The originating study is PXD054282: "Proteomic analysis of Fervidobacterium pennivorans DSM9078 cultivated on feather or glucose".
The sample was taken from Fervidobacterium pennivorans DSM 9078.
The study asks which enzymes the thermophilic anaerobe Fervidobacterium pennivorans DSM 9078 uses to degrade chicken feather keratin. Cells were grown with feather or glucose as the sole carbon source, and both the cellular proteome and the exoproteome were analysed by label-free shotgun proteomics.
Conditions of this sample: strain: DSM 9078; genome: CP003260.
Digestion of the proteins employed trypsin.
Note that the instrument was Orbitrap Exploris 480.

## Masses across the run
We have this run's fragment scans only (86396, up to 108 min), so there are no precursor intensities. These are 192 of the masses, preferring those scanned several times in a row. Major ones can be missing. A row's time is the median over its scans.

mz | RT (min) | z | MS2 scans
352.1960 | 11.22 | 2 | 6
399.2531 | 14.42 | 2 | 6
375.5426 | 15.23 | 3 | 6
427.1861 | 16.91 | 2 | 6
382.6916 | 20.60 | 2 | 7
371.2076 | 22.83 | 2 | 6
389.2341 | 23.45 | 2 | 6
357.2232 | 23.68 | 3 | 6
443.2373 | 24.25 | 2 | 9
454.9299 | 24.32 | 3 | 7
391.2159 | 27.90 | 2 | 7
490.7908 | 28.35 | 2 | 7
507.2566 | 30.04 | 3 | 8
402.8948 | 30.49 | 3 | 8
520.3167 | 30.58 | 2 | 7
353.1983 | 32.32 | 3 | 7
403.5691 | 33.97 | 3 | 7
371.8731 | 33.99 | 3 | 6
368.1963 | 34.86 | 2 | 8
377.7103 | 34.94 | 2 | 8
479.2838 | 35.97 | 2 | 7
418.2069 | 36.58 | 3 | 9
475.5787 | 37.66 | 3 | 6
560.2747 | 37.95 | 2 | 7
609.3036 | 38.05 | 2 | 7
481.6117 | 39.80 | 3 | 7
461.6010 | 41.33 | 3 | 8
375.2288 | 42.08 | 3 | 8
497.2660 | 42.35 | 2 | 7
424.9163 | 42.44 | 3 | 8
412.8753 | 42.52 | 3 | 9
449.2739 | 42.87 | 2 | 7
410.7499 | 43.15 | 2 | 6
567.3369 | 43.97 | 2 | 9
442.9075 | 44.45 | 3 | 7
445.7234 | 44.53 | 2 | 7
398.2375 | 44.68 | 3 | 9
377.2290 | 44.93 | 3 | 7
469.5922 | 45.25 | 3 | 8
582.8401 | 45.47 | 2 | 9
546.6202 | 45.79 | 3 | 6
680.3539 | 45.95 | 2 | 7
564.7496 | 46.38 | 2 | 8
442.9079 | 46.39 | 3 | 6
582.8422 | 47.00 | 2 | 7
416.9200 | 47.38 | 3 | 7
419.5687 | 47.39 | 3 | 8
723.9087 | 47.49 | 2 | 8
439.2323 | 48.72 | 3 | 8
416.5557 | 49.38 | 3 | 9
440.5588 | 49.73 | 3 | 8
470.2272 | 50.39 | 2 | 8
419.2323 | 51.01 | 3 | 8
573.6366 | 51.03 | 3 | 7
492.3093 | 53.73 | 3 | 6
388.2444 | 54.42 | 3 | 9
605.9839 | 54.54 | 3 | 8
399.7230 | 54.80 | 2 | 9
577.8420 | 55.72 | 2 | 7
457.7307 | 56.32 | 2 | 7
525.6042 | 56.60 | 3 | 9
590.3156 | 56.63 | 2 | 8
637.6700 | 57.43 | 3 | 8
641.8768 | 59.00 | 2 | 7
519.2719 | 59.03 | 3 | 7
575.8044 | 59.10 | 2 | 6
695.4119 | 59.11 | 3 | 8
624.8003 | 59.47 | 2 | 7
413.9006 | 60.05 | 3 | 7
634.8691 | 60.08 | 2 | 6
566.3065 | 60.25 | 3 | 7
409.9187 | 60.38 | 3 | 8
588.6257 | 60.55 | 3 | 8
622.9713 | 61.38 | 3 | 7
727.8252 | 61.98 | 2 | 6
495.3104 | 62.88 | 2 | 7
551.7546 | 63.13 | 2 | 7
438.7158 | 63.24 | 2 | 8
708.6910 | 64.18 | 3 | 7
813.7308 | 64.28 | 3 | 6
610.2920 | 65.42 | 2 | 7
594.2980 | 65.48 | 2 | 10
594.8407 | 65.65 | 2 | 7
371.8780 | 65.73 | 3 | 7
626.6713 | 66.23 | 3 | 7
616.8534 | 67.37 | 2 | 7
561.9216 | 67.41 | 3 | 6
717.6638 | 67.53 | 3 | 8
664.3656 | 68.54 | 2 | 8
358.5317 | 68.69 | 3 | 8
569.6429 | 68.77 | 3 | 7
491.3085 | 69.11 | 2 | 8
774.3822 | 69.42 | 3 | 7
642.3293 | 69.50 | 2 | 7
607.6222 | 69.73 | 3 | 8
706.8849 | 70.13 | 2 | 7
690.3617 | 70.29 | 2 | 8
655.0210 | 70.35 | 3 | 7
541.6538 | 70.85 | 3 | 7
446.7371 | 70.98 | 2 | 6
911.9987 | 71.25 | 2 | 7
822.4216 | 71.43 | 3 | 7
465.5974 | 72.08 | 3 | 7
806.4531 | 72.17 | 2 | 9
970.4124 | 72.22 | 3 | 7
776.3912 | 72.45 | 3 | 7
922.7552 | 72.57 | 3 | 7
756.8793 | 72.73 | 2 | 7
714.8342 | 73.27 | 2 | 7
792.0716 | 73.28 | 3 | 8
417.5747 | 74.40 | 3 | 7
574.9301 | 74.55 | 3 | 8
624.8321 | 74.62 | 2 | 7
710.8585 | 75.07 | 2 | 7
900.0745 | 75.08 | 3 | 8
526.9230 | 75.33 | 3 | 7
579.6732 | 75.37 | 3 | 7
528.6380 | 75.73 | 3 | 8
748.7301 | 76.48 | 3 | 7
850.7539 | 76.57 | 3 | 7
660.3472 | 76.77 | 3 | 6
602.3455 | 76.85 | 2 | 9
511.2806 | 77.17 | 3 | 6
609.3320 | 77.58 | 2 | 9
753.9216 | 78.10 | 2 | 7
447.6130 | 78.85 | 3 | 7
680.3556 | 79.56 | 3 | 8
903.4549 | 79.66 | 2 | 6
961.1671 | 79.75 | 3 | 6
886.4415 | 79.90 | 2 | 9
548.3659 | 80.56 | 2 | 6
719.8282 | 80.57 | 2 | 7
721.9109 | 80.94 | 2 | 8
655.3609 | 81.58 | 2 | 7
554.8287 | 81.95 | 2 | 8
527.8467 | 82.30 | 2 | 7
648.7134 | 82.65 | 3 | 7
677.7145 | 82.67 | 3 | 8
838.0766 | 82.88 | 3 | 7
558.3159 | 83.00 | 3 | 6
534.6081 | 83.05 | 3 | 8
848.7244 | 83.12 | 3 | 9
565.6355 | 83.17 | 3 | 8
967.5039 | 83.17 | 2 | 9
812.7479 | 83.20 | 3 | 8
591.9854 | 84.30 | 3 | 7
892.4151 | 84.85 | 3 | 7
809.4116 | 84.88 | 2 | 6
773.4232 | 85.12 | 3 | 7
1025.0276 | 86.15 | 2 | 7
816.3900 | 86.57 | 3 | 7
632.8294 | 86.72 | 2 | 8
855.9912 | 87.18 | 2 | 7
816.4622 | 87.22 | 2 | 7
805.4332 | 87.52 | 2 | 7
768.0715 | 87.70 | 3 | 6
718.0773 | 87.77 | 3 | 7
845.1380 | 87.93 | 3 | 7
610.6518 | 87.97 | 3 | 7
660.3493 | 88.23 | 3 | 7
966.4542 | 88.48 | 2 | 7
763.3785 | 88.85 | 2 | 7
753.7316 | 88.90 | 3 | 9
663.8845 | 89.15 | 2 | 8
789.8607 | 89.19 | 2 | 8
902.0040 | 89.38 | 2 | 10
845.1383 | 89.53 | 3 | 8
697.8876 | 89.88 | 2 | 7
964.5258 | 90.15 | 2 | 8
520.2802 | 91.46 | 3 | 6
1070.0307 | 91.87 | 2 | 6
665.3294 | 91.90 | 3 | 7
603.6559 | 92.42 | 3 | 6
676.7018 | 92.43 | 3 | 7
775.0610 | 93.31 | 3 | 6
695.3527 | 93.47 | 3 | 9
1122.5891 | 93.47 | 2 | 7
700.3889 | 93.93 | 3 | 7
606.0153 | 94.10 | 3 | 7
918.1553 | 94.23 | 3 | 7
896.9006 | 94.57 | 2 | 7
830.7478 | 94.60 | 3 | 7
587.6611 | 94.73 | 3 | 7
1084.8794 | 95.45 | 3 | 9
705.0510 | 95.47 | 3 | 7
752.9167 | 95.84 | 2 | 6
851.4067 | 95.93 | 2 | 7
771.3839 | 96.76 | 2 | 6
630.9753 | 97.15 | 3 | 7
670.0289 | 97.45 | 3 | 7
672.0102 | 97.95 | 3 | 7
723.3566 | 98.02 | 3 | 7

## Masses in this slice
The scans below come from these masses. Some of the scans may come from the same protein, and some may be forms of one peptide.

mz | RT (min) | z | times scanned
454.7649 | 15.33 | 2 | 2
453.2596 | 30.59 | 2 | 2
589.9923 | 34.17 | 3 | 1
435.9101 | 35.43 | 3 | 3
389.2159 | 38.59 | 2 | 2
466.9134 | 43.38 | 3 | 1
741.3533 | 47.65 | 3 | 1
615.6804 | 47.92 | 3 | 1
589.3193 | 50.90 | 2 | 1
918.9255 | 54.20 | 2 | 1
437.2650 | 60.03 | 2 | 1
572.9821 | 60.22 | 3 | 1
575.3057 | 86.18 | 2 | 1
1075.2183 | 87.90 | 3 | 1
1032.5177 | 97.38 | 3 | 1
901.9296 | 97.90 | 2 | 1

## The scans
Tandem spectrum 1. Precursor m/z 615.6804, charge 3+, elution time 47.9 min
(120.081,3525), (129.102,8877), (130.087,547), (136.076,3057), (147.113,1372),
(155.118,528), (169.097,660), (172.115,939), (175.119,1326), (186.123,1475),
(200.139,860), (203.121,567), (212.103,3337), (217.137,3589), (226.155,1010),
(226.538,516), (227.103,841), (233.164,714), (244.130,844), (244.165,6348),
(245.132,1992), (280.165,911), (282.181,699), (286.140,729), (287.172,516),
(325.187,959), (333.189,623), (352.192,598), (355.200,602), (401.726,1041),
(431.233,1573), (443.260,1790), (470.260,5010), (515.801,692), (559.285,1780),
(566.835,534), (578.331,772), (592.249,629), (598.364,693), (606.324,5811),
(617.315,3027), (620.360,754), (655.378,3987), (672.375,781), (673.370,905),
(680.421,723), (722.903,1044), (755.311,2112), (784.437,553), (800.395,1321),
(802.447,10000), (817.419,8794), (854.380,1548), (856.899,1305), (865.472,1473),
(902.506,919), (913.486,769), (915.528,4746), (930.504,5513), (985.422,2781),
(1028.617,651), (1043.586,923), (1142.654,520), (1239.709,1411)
Fragment matches:
147.11 y1+ +K
244.17 y2+ +P
470.26 y4+ +PE
655.38 y6+ +GK
802.45 y7+ +F
401.73 y7++
915.53 y8+ +I
1028.62 y9+ +I
1142.65 y10+ +N
1239.71 y11+ +P
620.36 y11++
200.14 b2+ +KA
287.17 b3+ +S
443.26 b5+ +GV
606.32 b6+ +Y
352.19 b7++ +P
817.42 b8+ +N
930.50 b9+ +I
1043.59 b10+ +I
129.10 y1-H2O+
130.09 y1-NH3+
226.16 y2-H2O+
355.20 y3-H2O+
784.44 y7-H2O+
800.40 b8-NH3+
578.33 a6+
902.51 a9+
186.12 int. GK
212.10 int. PN
227.10 int. PE
244.13 int. SGV
325.19 int. PNI
333.19 int. FGK
120.08 Imm-F
136.08 Imm-Y
Rank 1: KASGVYPNIIFGKPEPK
Match probability: 99%
Further peaks fit a co-eluting peptide: MIMVYC[Carbamidomethyl]EQR, charge 2, m/z 615.28; its peaks: y1+ 175.12, b2+ 245.13, y4+ 592.25, y5+ 755.31, y6+ 854.38, y7+ 985.42

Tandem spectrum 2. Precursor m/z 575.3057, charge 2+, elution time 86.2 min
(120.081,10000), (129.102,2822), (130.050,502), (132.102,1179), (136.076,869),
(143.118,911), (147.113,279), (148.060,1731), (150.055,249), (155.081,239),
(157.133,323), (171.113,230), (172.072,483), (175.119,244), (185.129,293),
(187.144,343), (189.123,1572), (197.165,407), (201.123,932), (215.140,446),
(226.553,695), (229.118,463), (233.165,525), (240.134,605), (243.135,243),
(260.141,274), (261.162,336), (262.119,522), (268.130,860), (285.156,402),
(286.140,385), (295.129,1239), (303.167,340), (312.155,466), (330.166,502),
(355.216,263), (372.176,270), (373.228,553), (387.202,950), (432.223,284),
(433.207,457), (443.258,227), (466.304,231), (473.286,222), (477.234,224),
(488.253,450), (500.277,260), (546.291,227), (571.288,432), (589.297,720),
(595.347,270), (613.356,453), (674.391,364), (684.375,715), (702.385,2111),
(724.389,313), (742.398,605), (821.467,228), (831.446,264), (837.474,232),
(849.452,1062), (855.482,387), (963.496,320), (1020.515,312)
Fragment matches:
148.06 y1+ +E
295.13 y2+ +F
243.14 b2+ +EL
613.36 b5+ +KLE
742.40 b6+ +E
855.48 b7+ +I
130.05 y1-H2O+
466.30 b4-H2O+
595.35 b5-H2O+
724.39 b6-H2O+
837.47 b7-H2O+
215.14 a2+
372.18 int. LEE
120.08 Imm-F
Rank 1: ELKLEEIFE
Match probability: 99%

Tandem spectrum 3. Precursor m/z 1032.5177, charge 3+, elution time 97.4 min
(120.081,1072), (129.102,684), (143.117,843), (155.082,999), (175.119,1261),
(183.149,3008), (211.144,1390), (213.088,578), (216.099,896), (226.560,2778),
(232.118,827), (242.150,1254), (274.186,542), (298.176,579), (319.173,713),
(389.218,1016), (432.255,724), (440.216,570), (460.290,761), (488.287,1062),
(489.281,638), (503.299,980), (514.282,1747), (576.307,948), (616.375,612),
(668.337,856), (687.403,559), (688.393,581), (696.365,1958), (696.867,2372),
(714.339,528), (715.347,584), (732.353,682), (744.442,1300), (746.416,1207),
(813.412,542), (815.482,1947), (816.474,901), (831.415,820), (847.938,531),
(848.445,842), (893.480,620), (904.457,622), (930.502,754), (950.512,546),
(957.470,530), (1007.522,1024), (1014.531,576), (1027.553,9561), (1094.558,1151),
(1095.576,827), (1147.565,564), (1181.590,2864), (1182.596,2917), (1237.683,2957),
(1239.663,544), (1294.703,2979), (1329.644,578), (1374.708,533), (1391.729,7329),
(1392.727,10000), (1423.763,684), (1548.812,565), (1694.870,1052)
Fragment matches:
175.12 y1+ +R
274.19 y2+ +V
432.26 y4+ +SA
503.30 y5+ +A
616.38 y6+ +I
687.40 y7+ +A
744.44 y8+ +G
815.48 y9+ +A
930.50 y10+ +D
1027.55 y11+ +P
514.28 y11++
1237.68 y13+ +PL
1294.70 y14+ +G
1423.76 y15+ +E
1694.87 y18+ +PSS
847.94 y18++
1147.57 y23++
242.15 b3+ +GAL
389.22 b4+ +F
488.29 b5+ +V
688.39 b7+ +VT
1014.53 b10+ +NPD
460.29 a5+
440.22 int. NPDL
120.08 Imm-F
848.45 y18++ 13C
Rank 1: GALFVVTNPDLNC[Carbamidomethyl]PSSEGPLPDAGAIASAVR
Match probability: 99%

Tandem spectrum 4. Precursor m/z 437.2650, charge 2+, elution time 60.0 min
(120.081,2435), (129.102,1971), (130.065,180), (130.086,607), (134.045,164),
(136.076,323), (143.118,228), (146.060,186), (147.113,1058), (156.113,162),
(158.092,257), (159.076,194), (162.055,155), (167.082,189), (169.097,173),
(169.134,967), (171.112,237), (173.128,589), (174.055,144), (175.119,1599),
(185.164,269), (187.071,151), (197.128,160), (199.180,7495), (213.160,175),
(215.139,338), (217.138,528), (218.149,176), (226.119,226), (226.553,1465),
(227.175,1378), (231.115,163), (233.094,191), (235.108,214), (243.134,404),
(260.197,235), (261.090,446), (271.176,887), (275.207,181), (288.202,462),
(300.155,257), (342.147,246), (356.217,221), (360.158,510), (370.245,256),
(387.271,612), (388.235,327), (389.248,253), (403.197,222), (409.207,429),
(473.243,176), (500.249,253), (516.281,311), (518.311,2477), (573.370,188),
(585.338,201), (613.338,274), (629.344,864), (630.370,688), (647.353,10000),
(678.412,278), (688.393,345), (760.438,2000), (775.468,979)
Fragment matches:
175.12 y1+ +R
288.20 y2+ +I
387.27 y3+ +V
518.31 y4+ +M
647.35 y5+ +E
760.44 y6+ +I
227.18 b2+ +LI
356.22 b3+ +E
158.09 y1-NH3+
271.18 y2-NH3+
370.25 y3-NH3+
629.34 y5-H2O+
199.18 a2+
185.16 int. VI-CO
213.16 int. VI
215.14 int. IE-CO
231.12 int. MV
233.09 int. EM-CO
243.13 int. IE
261.09 int. EM
342.15 int. EMV-H2O
360.16 int. EMV
473.24 int. IEMV
Rank 1: LIEMVIR
Match probability: 99%

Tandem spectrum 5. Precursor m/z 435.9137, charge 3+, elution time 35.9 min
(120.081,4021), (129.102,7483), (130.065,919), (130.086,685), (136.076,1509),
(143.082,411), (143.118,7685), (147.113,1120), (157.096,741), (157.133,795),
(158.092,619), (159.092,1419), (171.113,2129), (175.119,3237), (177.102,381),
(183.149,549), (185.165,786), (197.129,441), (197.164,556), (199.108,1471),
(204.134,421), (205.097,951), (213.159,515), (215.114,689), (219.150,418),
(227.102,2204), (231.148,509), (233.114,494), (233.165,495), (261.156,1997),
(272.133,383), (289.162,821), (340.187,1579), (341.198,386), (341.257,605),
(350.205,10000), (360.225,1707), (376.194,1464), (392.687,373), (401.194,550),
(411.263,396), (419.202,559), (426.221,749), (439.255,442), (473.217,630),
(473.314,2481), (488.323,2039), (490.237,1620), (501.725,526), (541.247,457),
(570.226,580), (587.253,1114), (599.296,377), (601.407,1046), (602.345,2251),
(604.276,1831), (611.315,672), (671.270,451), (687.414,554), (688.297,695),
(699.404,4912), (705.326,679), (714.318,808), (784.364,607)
Fragment matches:
175.12 y1+ +R
289.16 y2+ +N
376.19 y3+ +S
490.24 y4+ +N
604.28 y5+ +N
705.33 y6+ +T
341.26 b3+ +KLV
488.32 b4+ +F
601.41 b5+ +L
158.09 y1-NH3+
272.13 y2-NH3+
587.25 y5-NH3+
688.30 y6-NH3+
401.19 y7-NH3++
360.23 int. LVF
473.31 int. LVFL
120.08 Imm-F
Rank 1: KLVFLTNNSNR
Match probability: 99%

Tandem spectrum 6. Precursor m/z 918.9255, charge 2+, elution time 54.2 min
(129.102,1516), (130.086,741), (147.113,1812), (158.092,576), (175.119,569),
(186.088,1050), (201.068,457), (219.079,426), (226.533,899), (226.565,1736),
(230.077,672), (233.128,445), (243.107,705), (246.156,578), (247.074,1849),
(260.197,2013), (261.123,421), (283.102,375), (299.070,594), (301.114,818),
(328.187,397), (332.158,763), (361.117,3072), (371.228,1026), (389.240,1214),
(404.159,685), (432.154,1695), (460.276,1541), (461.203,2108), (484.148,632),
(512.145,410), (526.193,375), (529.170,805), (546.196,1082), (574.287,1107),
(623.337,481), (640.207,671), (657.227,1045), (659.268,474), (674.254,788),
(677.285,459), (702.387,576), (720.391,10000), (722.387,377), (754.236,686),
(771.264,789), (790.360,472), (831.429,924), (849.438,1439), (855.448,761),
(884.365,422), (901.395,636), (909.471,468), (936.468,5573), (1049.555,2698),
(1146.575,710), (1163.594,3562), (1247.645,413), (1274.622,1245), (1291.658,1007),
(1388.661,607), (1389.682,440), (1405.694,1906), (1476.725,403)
Fragment matches:
147.11 y1+ +K
260.20 y2+ +L
389.24 y3+ +E
460.28 y4+ +A
623.34 y5+ +Y
720.39 y6+ +P
849.44 y7+ +E
936.47 y8+ +S
1049.56 y9+ +L
1163.59 y10+ +N
1291.66 y11+ +Q
1405.69 y12+ +N
1476.73 y13+ +A
247.07 b2+ +MD
361.12 b3+ +N
432.15 b4+ +A
546.20 b5+ +N
674.25 b6+ +Q
129.10 y1-H2O+
130.09 y1-NH3+
371.23 y3-H2O+
702.39 y6-H2O+
831.43 y7-H2O+
1146.58 y10-NH3+
1274.62 y11-NH3+
1388.66 y12-NH3+
529.17 b5-NH3+
657.23 b6-NH3+
771.26 b7-NH3+
219.08 a2+
404.16 a4+
158.09 int. NA-CO
186.09 int. NA
230.08 int. DN
233.13 int. PY-CO
243.11 int. NQ
261.12 int. PY
301.11 int. DNA
332.16 int. PYA
461.20 int. EPYA
574.29 int. PYAEL
Rank 1: MDNANQNLSEPYAELK
Match probability: 99%

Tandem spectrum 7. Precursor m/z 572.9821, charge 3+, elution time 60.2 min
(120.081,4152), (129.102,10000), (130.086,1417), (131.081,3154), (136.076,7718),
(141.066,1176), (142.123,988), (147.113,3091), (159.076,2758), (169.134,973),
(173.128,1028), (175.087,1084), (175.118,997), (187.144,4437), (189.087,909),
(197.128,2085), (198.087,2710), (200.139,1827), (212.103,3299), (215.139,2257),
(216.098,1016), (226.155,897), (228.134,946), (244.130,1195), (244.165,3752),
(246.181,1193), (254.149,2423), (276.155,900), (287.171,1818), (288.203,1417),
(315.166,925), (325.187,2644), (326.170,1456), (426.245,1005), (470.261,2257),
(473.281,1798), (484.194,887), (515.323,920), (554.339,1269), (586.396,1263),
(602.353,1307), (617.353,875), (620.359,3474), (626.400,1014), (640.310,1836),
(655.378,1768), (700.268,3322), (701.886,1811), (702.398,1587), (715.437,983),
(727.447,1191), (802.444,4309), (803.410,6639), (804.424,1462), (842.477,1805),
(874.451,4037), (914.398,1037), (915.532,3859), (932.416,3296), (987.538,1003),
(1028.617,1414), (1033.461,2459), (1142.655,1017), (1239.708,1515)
Relative to scan 1, this peptide measures about 128.09 Da lighter. Recurring here: scan 1's y4+, y6+, y7+, y8+, y9+, y10+, y11+ and y11++. Moved by the same mass: scan 1's b3+ to 159.08 (b2+ here), b5+ to 315.17 (b4+ here).
Fragment matches:
147.11 y1+ +K
244.17 y2+ +P
470.26 y4+ +PE
655.38 y6+ +GK
802.44 y7+ +F
915.53 y8+ +I
1028.62 y9+ +I
1142.66 y10+ +N
1239.71 y11+ +P
620.36 y11++
701.89 y12++ +Y
159.08 b2+ +AS
216.10 b3+ +G
315.17 b4+ +V
129.10 y1-H2O+
130.09 y1-NH3+
226.16 y2-H2O+
141.07 b2-H2O+
198.09 b3-H2O+
131.08 a2+
287.17 a4+
244.13 int. SGV
325.19 int. PNI
120.08 Imm-F
136.08 Imm-Y
Rank 1: ASGVYPNIIFGKPEPK
Match probability: 99%

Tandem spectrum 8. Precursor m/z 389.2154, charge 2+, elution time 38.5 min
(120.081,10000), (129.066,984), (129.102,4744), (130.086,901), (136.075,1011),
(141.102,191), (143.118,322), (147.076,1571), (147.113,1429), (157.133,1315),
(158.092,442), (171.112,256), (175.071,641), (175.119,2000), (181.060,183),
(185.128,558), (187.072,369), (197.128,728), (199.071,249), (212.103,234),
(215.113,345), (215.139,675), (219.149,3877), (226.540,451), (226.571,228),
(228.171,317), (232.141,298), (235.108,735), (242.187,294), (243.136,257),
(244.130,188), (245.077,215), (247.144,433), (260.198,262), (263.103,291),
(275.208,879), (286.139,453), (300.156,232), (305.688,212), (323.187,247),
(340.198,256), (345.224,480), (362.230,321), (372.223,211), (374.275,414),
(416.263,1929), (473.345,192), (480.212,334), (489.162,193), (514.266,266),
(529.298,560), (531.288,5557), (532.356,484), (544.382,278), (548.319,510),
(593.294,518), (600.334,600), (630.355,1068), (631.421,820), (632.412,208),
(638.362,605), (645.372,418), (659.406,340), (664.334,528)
Fragment matches:
175.12 y1+ +R
232.14 y2+ +G
345.22 y3+ +L
416.26 y4+ +A
531.29 y5+ +D
630.36 y6+ +V
247.14 b2+ +FV
158.09 y1-NH3+
215.11 y2-NH3+
514.27 y5-NH3+
219.15 a2+
143.12 int. LG-CO
157.13 int. AL-CO
171.11 int. LG
185.13 int. AL
187.07 int. DA
286.14 int. VDA
300.16 int. DAL
120.08 Imm-F
Rank 1: FVDALGR
Match probability: 99%
Further peaks fit a co-eluting peptide: IEDFDAVVKK, charge 3, m/z 388.55; its peaks: y1+ 147.11, b2+ 243.14, y2+ 275.21, y3+ 374.28, y4+ 473.35, y5+ 544.38, y6+ 659.41

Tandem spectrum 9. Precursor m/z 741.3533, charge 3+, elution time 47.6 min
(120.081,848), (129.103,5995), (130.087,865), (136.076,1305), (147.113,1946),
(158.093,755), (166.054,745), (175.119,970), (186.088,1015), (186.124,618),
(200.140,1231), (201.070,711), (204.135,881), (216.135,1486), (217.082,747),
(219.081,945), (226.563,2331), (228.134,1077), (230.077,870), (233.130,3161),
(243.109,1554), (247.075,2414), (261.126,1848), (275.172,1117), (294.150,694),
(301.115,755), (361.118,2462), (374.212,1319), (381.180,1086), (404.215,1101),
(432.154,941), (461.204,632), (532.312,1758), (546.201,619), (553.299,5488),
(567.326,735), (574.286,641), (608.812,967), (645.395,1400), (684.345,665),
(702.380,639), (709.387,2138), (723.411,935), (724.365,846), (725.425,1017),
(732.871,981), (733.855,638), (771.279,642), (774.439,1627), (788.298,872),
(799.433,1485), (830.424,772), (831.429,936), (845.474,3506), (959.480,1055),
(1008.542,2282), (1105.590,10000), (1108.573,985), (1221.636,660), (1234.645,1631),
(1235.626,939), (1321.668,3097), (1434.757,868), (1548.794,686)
Relative to scan 6, the neutral mass is about 385.20 Da heavier. The peaks in common include scan 6's b2+, b3+, b4+, b5+ and y1+. Shifted by that mass: that scan's y2+ to 645.40 (y6+ here), y3+ to 774.44 (y7+ here), y4+ to 845.47 (y8+ here), y5+ to 1008.54 (y9+ here), y6+ to 1105.59 (y10+ here).
Fragment matches:
147.11 y1+ +K
275.17 y3+ +GA
404.22 y4+ +E
532.31 y5+ +K
645.40 y6+ +L
774.44 y7+ +E
845.47 y8+ +A
1008.54 y9+ +Y
1105.59 y10+ +P
553.30 y10++
1234.65 y11+ +E
1321.67 y12+ +S
1434.76 y13+ +L
1548.79 y14+ +N
247.08 b2+ +MD
361.12 b3+ +N
432.15 b4+ +A
546.20 b5+ +N
788.30 b7+ +QN
129.10 y1-H2O+
130.09 y1-NH3+
200.14 y2-H2O+
608.81 y11-H2O++
830.42 y15-NH3++
771.28 b7-NH3+
219.08 a2+
158.09 int. NA-CO
186.09 int. NA
217.08 int. SE
228.13 int. NL
230.08 int. DN
233.13 int. PY-CO
243.11 int. NQ
261.13 int. PY
301.12 int. DNA
461.20 int. EPYA
574.29 int. PYAEL
702.38 int. PYAELK
136.08 Imm-Y
Rank 1: MDNANQNLSEPYAELKEGAK
Match probability: 99%

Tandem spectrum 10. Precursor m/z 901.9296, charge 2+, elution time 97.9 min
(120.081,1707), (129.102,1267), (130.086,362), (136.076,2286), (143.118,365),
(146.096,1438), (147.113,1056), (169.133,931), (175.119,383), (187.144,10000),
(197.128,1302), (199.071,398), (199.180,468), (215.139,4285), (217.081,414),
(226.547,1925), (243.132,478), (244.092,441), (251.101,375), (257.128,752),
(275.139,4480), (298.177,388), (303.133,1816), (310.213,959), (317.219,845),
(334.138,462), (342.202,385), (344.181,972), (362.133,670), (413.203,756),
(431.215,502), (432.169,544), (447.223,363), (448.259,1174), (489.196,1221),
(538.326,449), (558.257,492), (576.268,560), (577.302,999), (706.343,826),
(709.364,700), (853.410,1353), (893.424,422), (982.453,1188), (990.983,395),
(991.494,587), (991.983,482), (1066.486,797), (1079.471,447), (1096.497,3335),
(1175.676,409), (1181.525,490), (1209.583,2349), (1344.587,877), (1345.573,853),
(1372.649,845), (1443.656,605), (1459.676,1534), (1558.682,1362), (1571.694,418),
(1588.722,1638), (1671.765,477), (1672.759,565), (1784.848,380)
Fragment matches:
147.11 y1+ +K
317.22 y3+ +GI
448.26 y4+ +M
577.30 y5+ +E
706.34 y6+ +E
853.41 y7+ +F
982.45 y8+ +E
1096.50 y9+ +N
1209.58 y10+ +I
1372.65 y11+ +Y
1459.68 y12+ +S
1588.72 y13+ +E
215.14 b2+ +TI
344.18 b3+ +E
431.22 b4+ +S
129.10 y1-H2O+
130.09 y1-NH3+
1079.47 y9-NH3+
1571.69 y13-NH3+
197.13 b2-H2O+
413.20 b4-H2O+
576.27 b5-H2O+
187.14 a2+
199.07 int. ES-H2O
217.08 int. ES
243.13 int. IE
244.09 int. NE
251.10 int. SY
120.08 Imm-F
136.08 Imm-Y
Rank 1: TIESYINEFEEMGIK
Match probability: 99%

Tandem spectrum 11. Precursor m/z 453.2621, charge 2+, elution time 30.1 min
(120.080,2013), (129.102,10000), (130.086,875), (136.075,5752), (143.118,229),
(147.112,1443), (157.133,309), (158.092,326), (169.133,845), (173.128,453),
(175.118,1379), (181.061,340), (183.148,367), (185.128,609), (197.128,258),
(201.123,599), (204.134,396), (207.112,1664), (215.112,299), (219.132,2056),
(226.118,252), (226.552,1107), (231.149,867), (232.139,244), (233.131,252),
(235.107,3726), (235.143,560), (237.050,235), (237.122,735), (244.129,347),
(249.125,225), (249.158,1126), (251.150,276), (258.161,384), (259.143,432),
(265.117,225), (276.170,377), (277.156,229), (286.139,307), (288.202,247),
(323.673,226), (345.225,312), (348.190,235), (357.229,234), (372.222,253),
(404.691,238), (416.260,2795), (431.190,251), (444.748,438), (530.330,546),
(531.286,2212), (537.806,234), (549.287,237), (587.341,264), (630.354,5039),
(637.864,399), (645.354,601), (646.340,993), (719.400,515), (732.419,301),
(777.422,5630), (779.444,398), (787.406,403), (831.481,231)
Against scan 8, the neutral mass is about 128.09 Da heavier. The peaks in common include that scan's y1+, y2+, y3+, y4+, y5+ and y6+.
Fragment matches:
175.12 y1+ +R
232.14 y2+ +G
345.23 y3+ +L
416.26 y4+ +A
531.29 y5+ +D
630.35 y6+ +V
777.42 y7+ +F
276.17 b2+ +KF
158.09 y1-NH3+
215.11 y2-NH3+
258.16 b2-H2O+
259.14 b2-NH3+
357.23 b3-H2O+
237.12 b4-NH3++
444.75 p-NH3++
286.14 int. VDA
120.08 Imm-F
Rank 1: KFVDALGR
Match probability: 99%

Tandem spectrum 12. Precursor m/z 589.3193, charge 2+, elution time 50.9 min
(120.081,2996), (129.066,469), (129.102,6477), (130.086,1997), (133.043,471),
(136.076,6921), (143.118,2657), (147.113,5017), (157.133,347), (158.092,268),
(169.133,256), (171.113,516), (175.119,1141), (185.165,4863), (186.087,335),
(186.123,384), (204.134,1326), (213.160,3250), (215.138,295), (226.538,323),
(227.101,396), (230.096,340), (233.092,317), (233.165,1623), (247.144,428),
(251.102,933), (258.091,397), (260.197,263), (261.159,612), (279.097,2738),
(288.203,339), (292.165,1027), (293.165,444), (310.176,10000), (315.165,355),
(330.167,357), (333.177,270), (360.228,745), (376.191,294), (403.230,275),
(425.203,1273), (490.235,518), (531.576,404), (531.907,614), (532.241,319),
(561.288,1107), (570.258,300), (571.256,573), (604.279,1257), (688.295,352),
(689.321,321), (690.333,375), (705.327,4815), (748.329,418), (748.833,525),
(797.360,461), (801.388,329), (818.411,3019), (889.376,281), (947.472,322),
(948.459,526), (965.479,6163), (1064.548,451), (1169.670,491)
Against scan 5, this peptide measures about 128.10 Da lighter. The peaks in common include scan 5's y1+, y3+, y4+, y5+ and y6+. Shifted by that mass: that scan's b3+ to 213.16 (b2+ here), b4+ to 360.23 (b3+ here).
Fragment matches:
175.12 y1+ +R
376.19 y3+ +SN
490.24 y4+ +N
604.28 y5+ +N
705.33 y6+ +T
818.41 y7+ +L
965.48 y8+ +F
1064.55 y9+ +V
213.16 b2+ +LV
360.23 b3+ +F
158.09 y1-NH3+
688.30 y6-NH3+
801.39 y7-NH3+
947.47 y8-H2O+
948.46 y8-NH3+
185.17 a2+
120.08 Imm-F
Rank 1: LVFLTNNSNR
Match probability: 99%

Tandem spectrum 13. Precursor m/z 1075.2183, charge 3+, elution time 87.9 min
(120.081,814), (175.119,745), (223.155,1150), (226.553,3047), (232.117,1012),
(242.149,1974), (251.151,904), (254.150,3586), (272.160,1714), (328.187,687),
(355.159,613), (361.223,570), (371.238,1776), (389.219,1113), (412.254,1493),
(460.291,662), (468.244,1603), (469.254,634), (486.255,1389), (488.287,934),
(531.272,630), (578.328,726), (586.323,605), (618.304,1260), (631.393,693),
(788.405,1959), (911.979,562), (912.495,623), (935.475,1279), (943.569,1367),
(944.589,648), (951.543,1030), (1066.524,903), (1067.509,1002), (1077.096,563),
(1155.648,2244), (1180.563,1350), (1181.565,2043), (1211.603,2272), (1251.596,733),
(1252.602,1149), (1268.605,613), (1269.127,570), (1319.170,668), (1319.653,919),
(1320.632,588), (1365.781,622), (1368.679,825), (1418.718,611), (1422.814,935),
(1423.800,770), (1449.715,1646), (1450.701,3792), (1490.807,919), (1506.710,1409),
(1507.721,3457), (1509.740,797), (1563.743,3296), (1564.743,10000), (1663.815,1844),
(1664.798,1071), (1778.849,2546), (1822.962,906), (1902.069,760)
Compared with scan 3, this peptide measures about 128.10 Da heavier. The peaks in common include scan 3's b3+, b4+ and b5+. Shifted by that mass, divided by the ion's charge: that scan's y5+ to 631.39 (y6+ here), y9+ to 943.57 (y10+ here), y11+ to 1155.65 (y12+ here), y11++ to 578.33 (y12++ here), y13+ to 1365.78 (y14+ here).
Fragment matches:
631.39 y6+
943.57 y10+
1155.65 y12+ +PD
578.33 y12++
1365.78 y14+ +PL
1422.81 y15+ +G
1822.96 y19+
911.98 y19++
1211.60 y24++
1319.17 y26++ +TN
1368.68 y27++ +V
242.15 b3+ +GAL
389.22 b4+ +F
488.29 b5+ +V
361.22 a4+
460.29 a5+
120.08 Imm-F
Rank 1: GALFVVTNPDLNC[Carbamidomethyl]PSSEGPLPDAGAIASAVRK
Match probability: 90%
Further peaks fit a co-eluting peptide: GTIVDVGGPTANMFGLSC[Carbamidomethyl]PVR, charge 2, m/z 1074.53; its peaks: y1+ 175.12, b3+ 272.16, y3+ 371.24, b5+ 486.26, y4+ 531.27, y5+ 618.30, y7+ 788.41, y8+ 935.48, y9+ 1066.52, y10+ 1180.56, y11+ 1251.60, y14+ 1506.71, y15+ 1563.74

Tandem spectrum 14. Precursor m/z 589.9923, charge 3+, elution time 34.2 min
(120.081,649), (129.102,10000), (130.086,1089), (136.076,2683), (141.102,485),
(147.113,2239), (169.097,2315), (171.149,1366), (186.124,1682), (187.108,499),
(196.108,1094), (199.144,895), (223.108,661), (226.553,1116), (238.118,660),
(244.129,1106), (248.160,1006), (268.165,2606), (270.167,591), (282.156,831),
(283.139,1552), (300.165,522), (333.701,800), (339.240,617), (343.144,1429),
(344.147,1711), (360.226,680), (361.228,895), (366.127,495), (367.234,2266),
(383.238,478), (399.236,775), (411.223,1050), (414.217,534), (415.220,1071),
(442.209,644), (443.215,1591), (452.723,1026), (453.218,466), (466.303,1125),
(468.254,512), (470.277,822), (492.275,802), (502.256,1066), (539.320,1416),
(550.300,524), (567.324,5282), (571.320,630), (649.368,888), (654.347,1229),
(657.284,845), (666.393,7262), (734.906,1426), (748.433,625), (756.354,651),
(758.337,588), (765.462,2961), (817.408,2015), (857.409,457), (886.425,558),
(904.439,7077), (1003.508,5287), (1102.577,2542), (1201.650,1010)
Fragment matches:
147.11 y1+ +K
248.16 y2+ +T
411.22 y3+ +Y
539.32 y4+ +K
270.17 y4++
654.35 y5+ +D
817.41 y6+ +Y
904.44 y7+ +S
452.72 y7++
1003.51 y8+ +V
502.26 y8++
1102.58 y9+ +V
1201.65 y10+ +V
734.91 y13++ +PAV
300.17 b3+ +NGK
468.25 b5+ +PA
567.32 b6+ +V
666.39 b7+ +V
333.70 b7++
765.46 b8+ +V
383.24 b8++
129.10 y1-H2O+
130.09 y1-NH3+
886.43 y7-H2O+
282.16 b3-H2O+
283.14 b3-NH3+
550.30 b6-NH3+
649.37 b7-NH3+
748.43 b8-NH3+
141.10 int. PA-CO
169.10 int. PA
171.15 int. VV-CO
186.12 int. GK
187.11 int. VS
199.14 int. VV
244.13 int. DK
268.17 int. PAV
366.13 int. SYD
367.23 int. PAVV
466.30 int. PAVVV
136.08 Imm-Y
Rank 1: NGKPAVVVVSYDKYTK
Match probability: 99%

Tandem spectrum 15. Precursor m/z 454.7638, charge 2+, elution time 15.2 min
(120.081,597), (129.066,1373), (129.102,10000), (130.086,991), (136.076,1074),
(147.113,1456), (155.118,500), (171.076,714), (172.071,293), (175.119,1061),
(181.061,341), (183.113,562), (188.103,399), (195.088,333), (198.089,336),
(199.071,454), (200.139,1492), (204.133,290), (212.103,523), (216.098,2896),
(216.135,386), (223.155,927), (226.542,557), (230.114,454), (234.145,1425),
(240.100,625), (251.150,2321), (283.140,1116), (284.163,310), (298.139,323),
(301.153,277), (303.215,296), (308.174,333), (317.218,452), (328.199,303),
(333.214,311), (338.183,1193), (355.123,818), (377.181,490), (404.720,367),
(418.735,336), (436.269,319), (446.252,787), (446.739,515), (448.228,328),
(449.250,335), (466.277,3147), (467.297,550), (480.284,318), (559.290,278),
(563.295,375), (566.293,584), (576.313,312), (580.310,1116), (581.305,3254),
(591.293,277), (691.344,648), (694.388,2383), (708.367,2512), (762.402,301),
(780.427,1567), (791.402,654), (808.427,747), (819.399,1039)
Fragment matches:
147.11 y1+ +K
234.15 y2+ +S
333.21 y3+ +V
480.28 y4+ +F
780.43 y7+ +ATQ
200.14 b2+ +KA
576.31 b5+ +TQF
129.10 y1-H2O+
130.09 y1-NH3+
216.14 y2-H2O+
183.11 b2-NH3+
284.16 b3-NH3+
559.29 b5-NH3+
446.25 p-NH3++
120.08 Imm-F
Rank 1: KATQFVSK
Match probability: 99%
Further peaks fit a co-eluting peptide: TNIDYRK, charge 2, m/z 455.24; its peaks: b2+ 216.10, y2+ 303.22, y3+ 466.28, y4+ 581.31, y5+ 694.39, y6+ 808.43

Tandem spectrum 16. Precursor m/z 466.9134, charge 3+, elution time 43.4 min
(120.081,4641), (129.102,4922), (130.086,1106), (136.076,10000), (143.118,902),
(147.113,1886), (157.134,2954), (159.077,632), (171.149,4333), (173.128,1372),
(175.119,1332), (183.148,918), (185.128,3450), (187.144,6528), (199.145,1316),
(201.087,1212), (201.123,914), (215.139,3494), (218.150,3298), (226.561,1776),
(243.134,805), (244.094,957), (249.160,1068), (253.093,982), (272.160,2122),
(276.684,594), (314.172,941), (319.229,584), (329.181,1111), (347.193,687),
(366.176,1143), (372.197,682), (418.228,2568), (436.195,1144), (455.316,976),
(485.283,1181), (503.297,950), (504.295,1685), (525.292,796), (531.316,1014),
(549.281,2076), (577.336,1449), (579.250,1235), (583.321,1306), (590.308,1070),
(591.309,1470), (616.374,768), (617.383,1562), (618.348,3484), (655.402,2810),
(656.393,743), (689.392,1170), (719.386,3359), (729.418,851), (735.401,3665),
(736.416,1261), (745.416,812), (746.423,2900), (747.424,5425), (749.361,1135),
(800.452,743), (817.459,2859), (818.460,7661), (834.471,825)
Fragment matches:
147.11 y1+ +K
218.15 y2+ +A
347.19 y3+ +E
418.23 y4+ +A
531.32 y5+ +L
618.35 y6+ +S
129.10 y1-H2O+
130.09 y1-NH3+
201.12 y2-NH3+
329.18 y3-H2O+
314.17 int. LAE
120.08 Imm-F
136.08 Imm-Y
Rank 1: VKQDFYSLAEAK
Match probability: 98%
Further peaks fit a co-eluting peptide: TLGIIGM[Oxidation]GR, charge 2, m/z 467.26; its peaks: y1+ 175.12, b2+ 215.14, b3+ 272.16, y4+ 436.20, y5+ 549.28, y7+ 719.39

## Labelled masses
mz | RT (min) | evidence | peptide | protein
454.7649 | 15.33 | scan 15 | KATQFVSK | Sugar phosphatase of HAD superfamily (H9UA92)
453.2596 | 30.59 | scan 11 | KFVDALGR | Sugar phosphatase of HAD superfamily (H9UA92)
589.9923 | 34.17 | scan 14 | NGKPAVVVVSYDKYTK | Antitoxin (H9UAL0)
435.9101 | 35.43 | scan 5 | KLVFLTNNSNR | Sugar phosphatase of HAD superfamily (H9UA92)
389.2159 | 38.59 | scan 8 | FVDALGR | Sugar phosphatase of HAD superfamily (H9UA92)
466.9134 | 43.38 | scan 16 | VKQDFYSLAEAK | Antitoxin (H9UAL0)
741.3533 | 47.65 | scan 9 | MDNANQNLSEPYAELKEGAK | Sugar phosphatase of HAD superfamily (H9UA92)
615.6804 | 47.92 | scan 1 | KASGVYPNIIFGKPEPK | Sugar phosphatase of HAD superfamily (H9UA92)
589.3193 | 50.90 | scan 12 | LVFLTNNSNR | Sugar phosphatase of HAD superfamily (H9UA92)
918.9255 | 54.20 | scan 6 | MDNANQNLSEPYAELK | Sugar phosphatase of HAD superfamily (H9UA92)
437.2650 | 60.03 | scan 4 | LIEMVIR | Sugar phosphatase of HAD superfamily (H9UA92)
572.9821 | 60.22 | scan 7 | ASGVYPNIIFGKPEPK | Sugar phosphatase of HAD superfamily (H9UA92)
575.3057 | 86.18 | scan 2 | ELKLEEIFE | Antitoxin (H9UAL0)
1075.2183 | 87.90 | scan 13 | GALFVVTNPDLNC[Carbamidomethyl]PSSEGPLPDAGAIASAVRK | Sugar phosphatase of HAD superfamily (H9UA92)
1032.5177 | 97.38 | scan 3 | GALFVVTNPDLNC[Carbamidomethyl]PSSEGPLPDAGAIASAVR | Sugar phosphatase of HAD superfamily (H9UA92)
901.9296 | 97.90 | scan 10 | TIESYINEFEEMGIK | Sugar phosphatase of HAD superfamily (H9UA92)

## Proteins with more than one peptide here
- Scans 1, 3, 4, 5, 6, 7, 8, 9, 10, 11, 12, 13 and 15: 13 peptides of Sugar phosphatase of HAD superfamily (Ferpe_0294, H9UA92). These scans cover residues 1-20, 49-56, 60-85 and 153-215 of its 283 residues.
- Scans 2, 14 and 16: 3 peptides of Antitoxin (Ferpe_0413, H9UAL0). These scans cover residues 3-14, 34-49 and 73-81 of its 97 residues.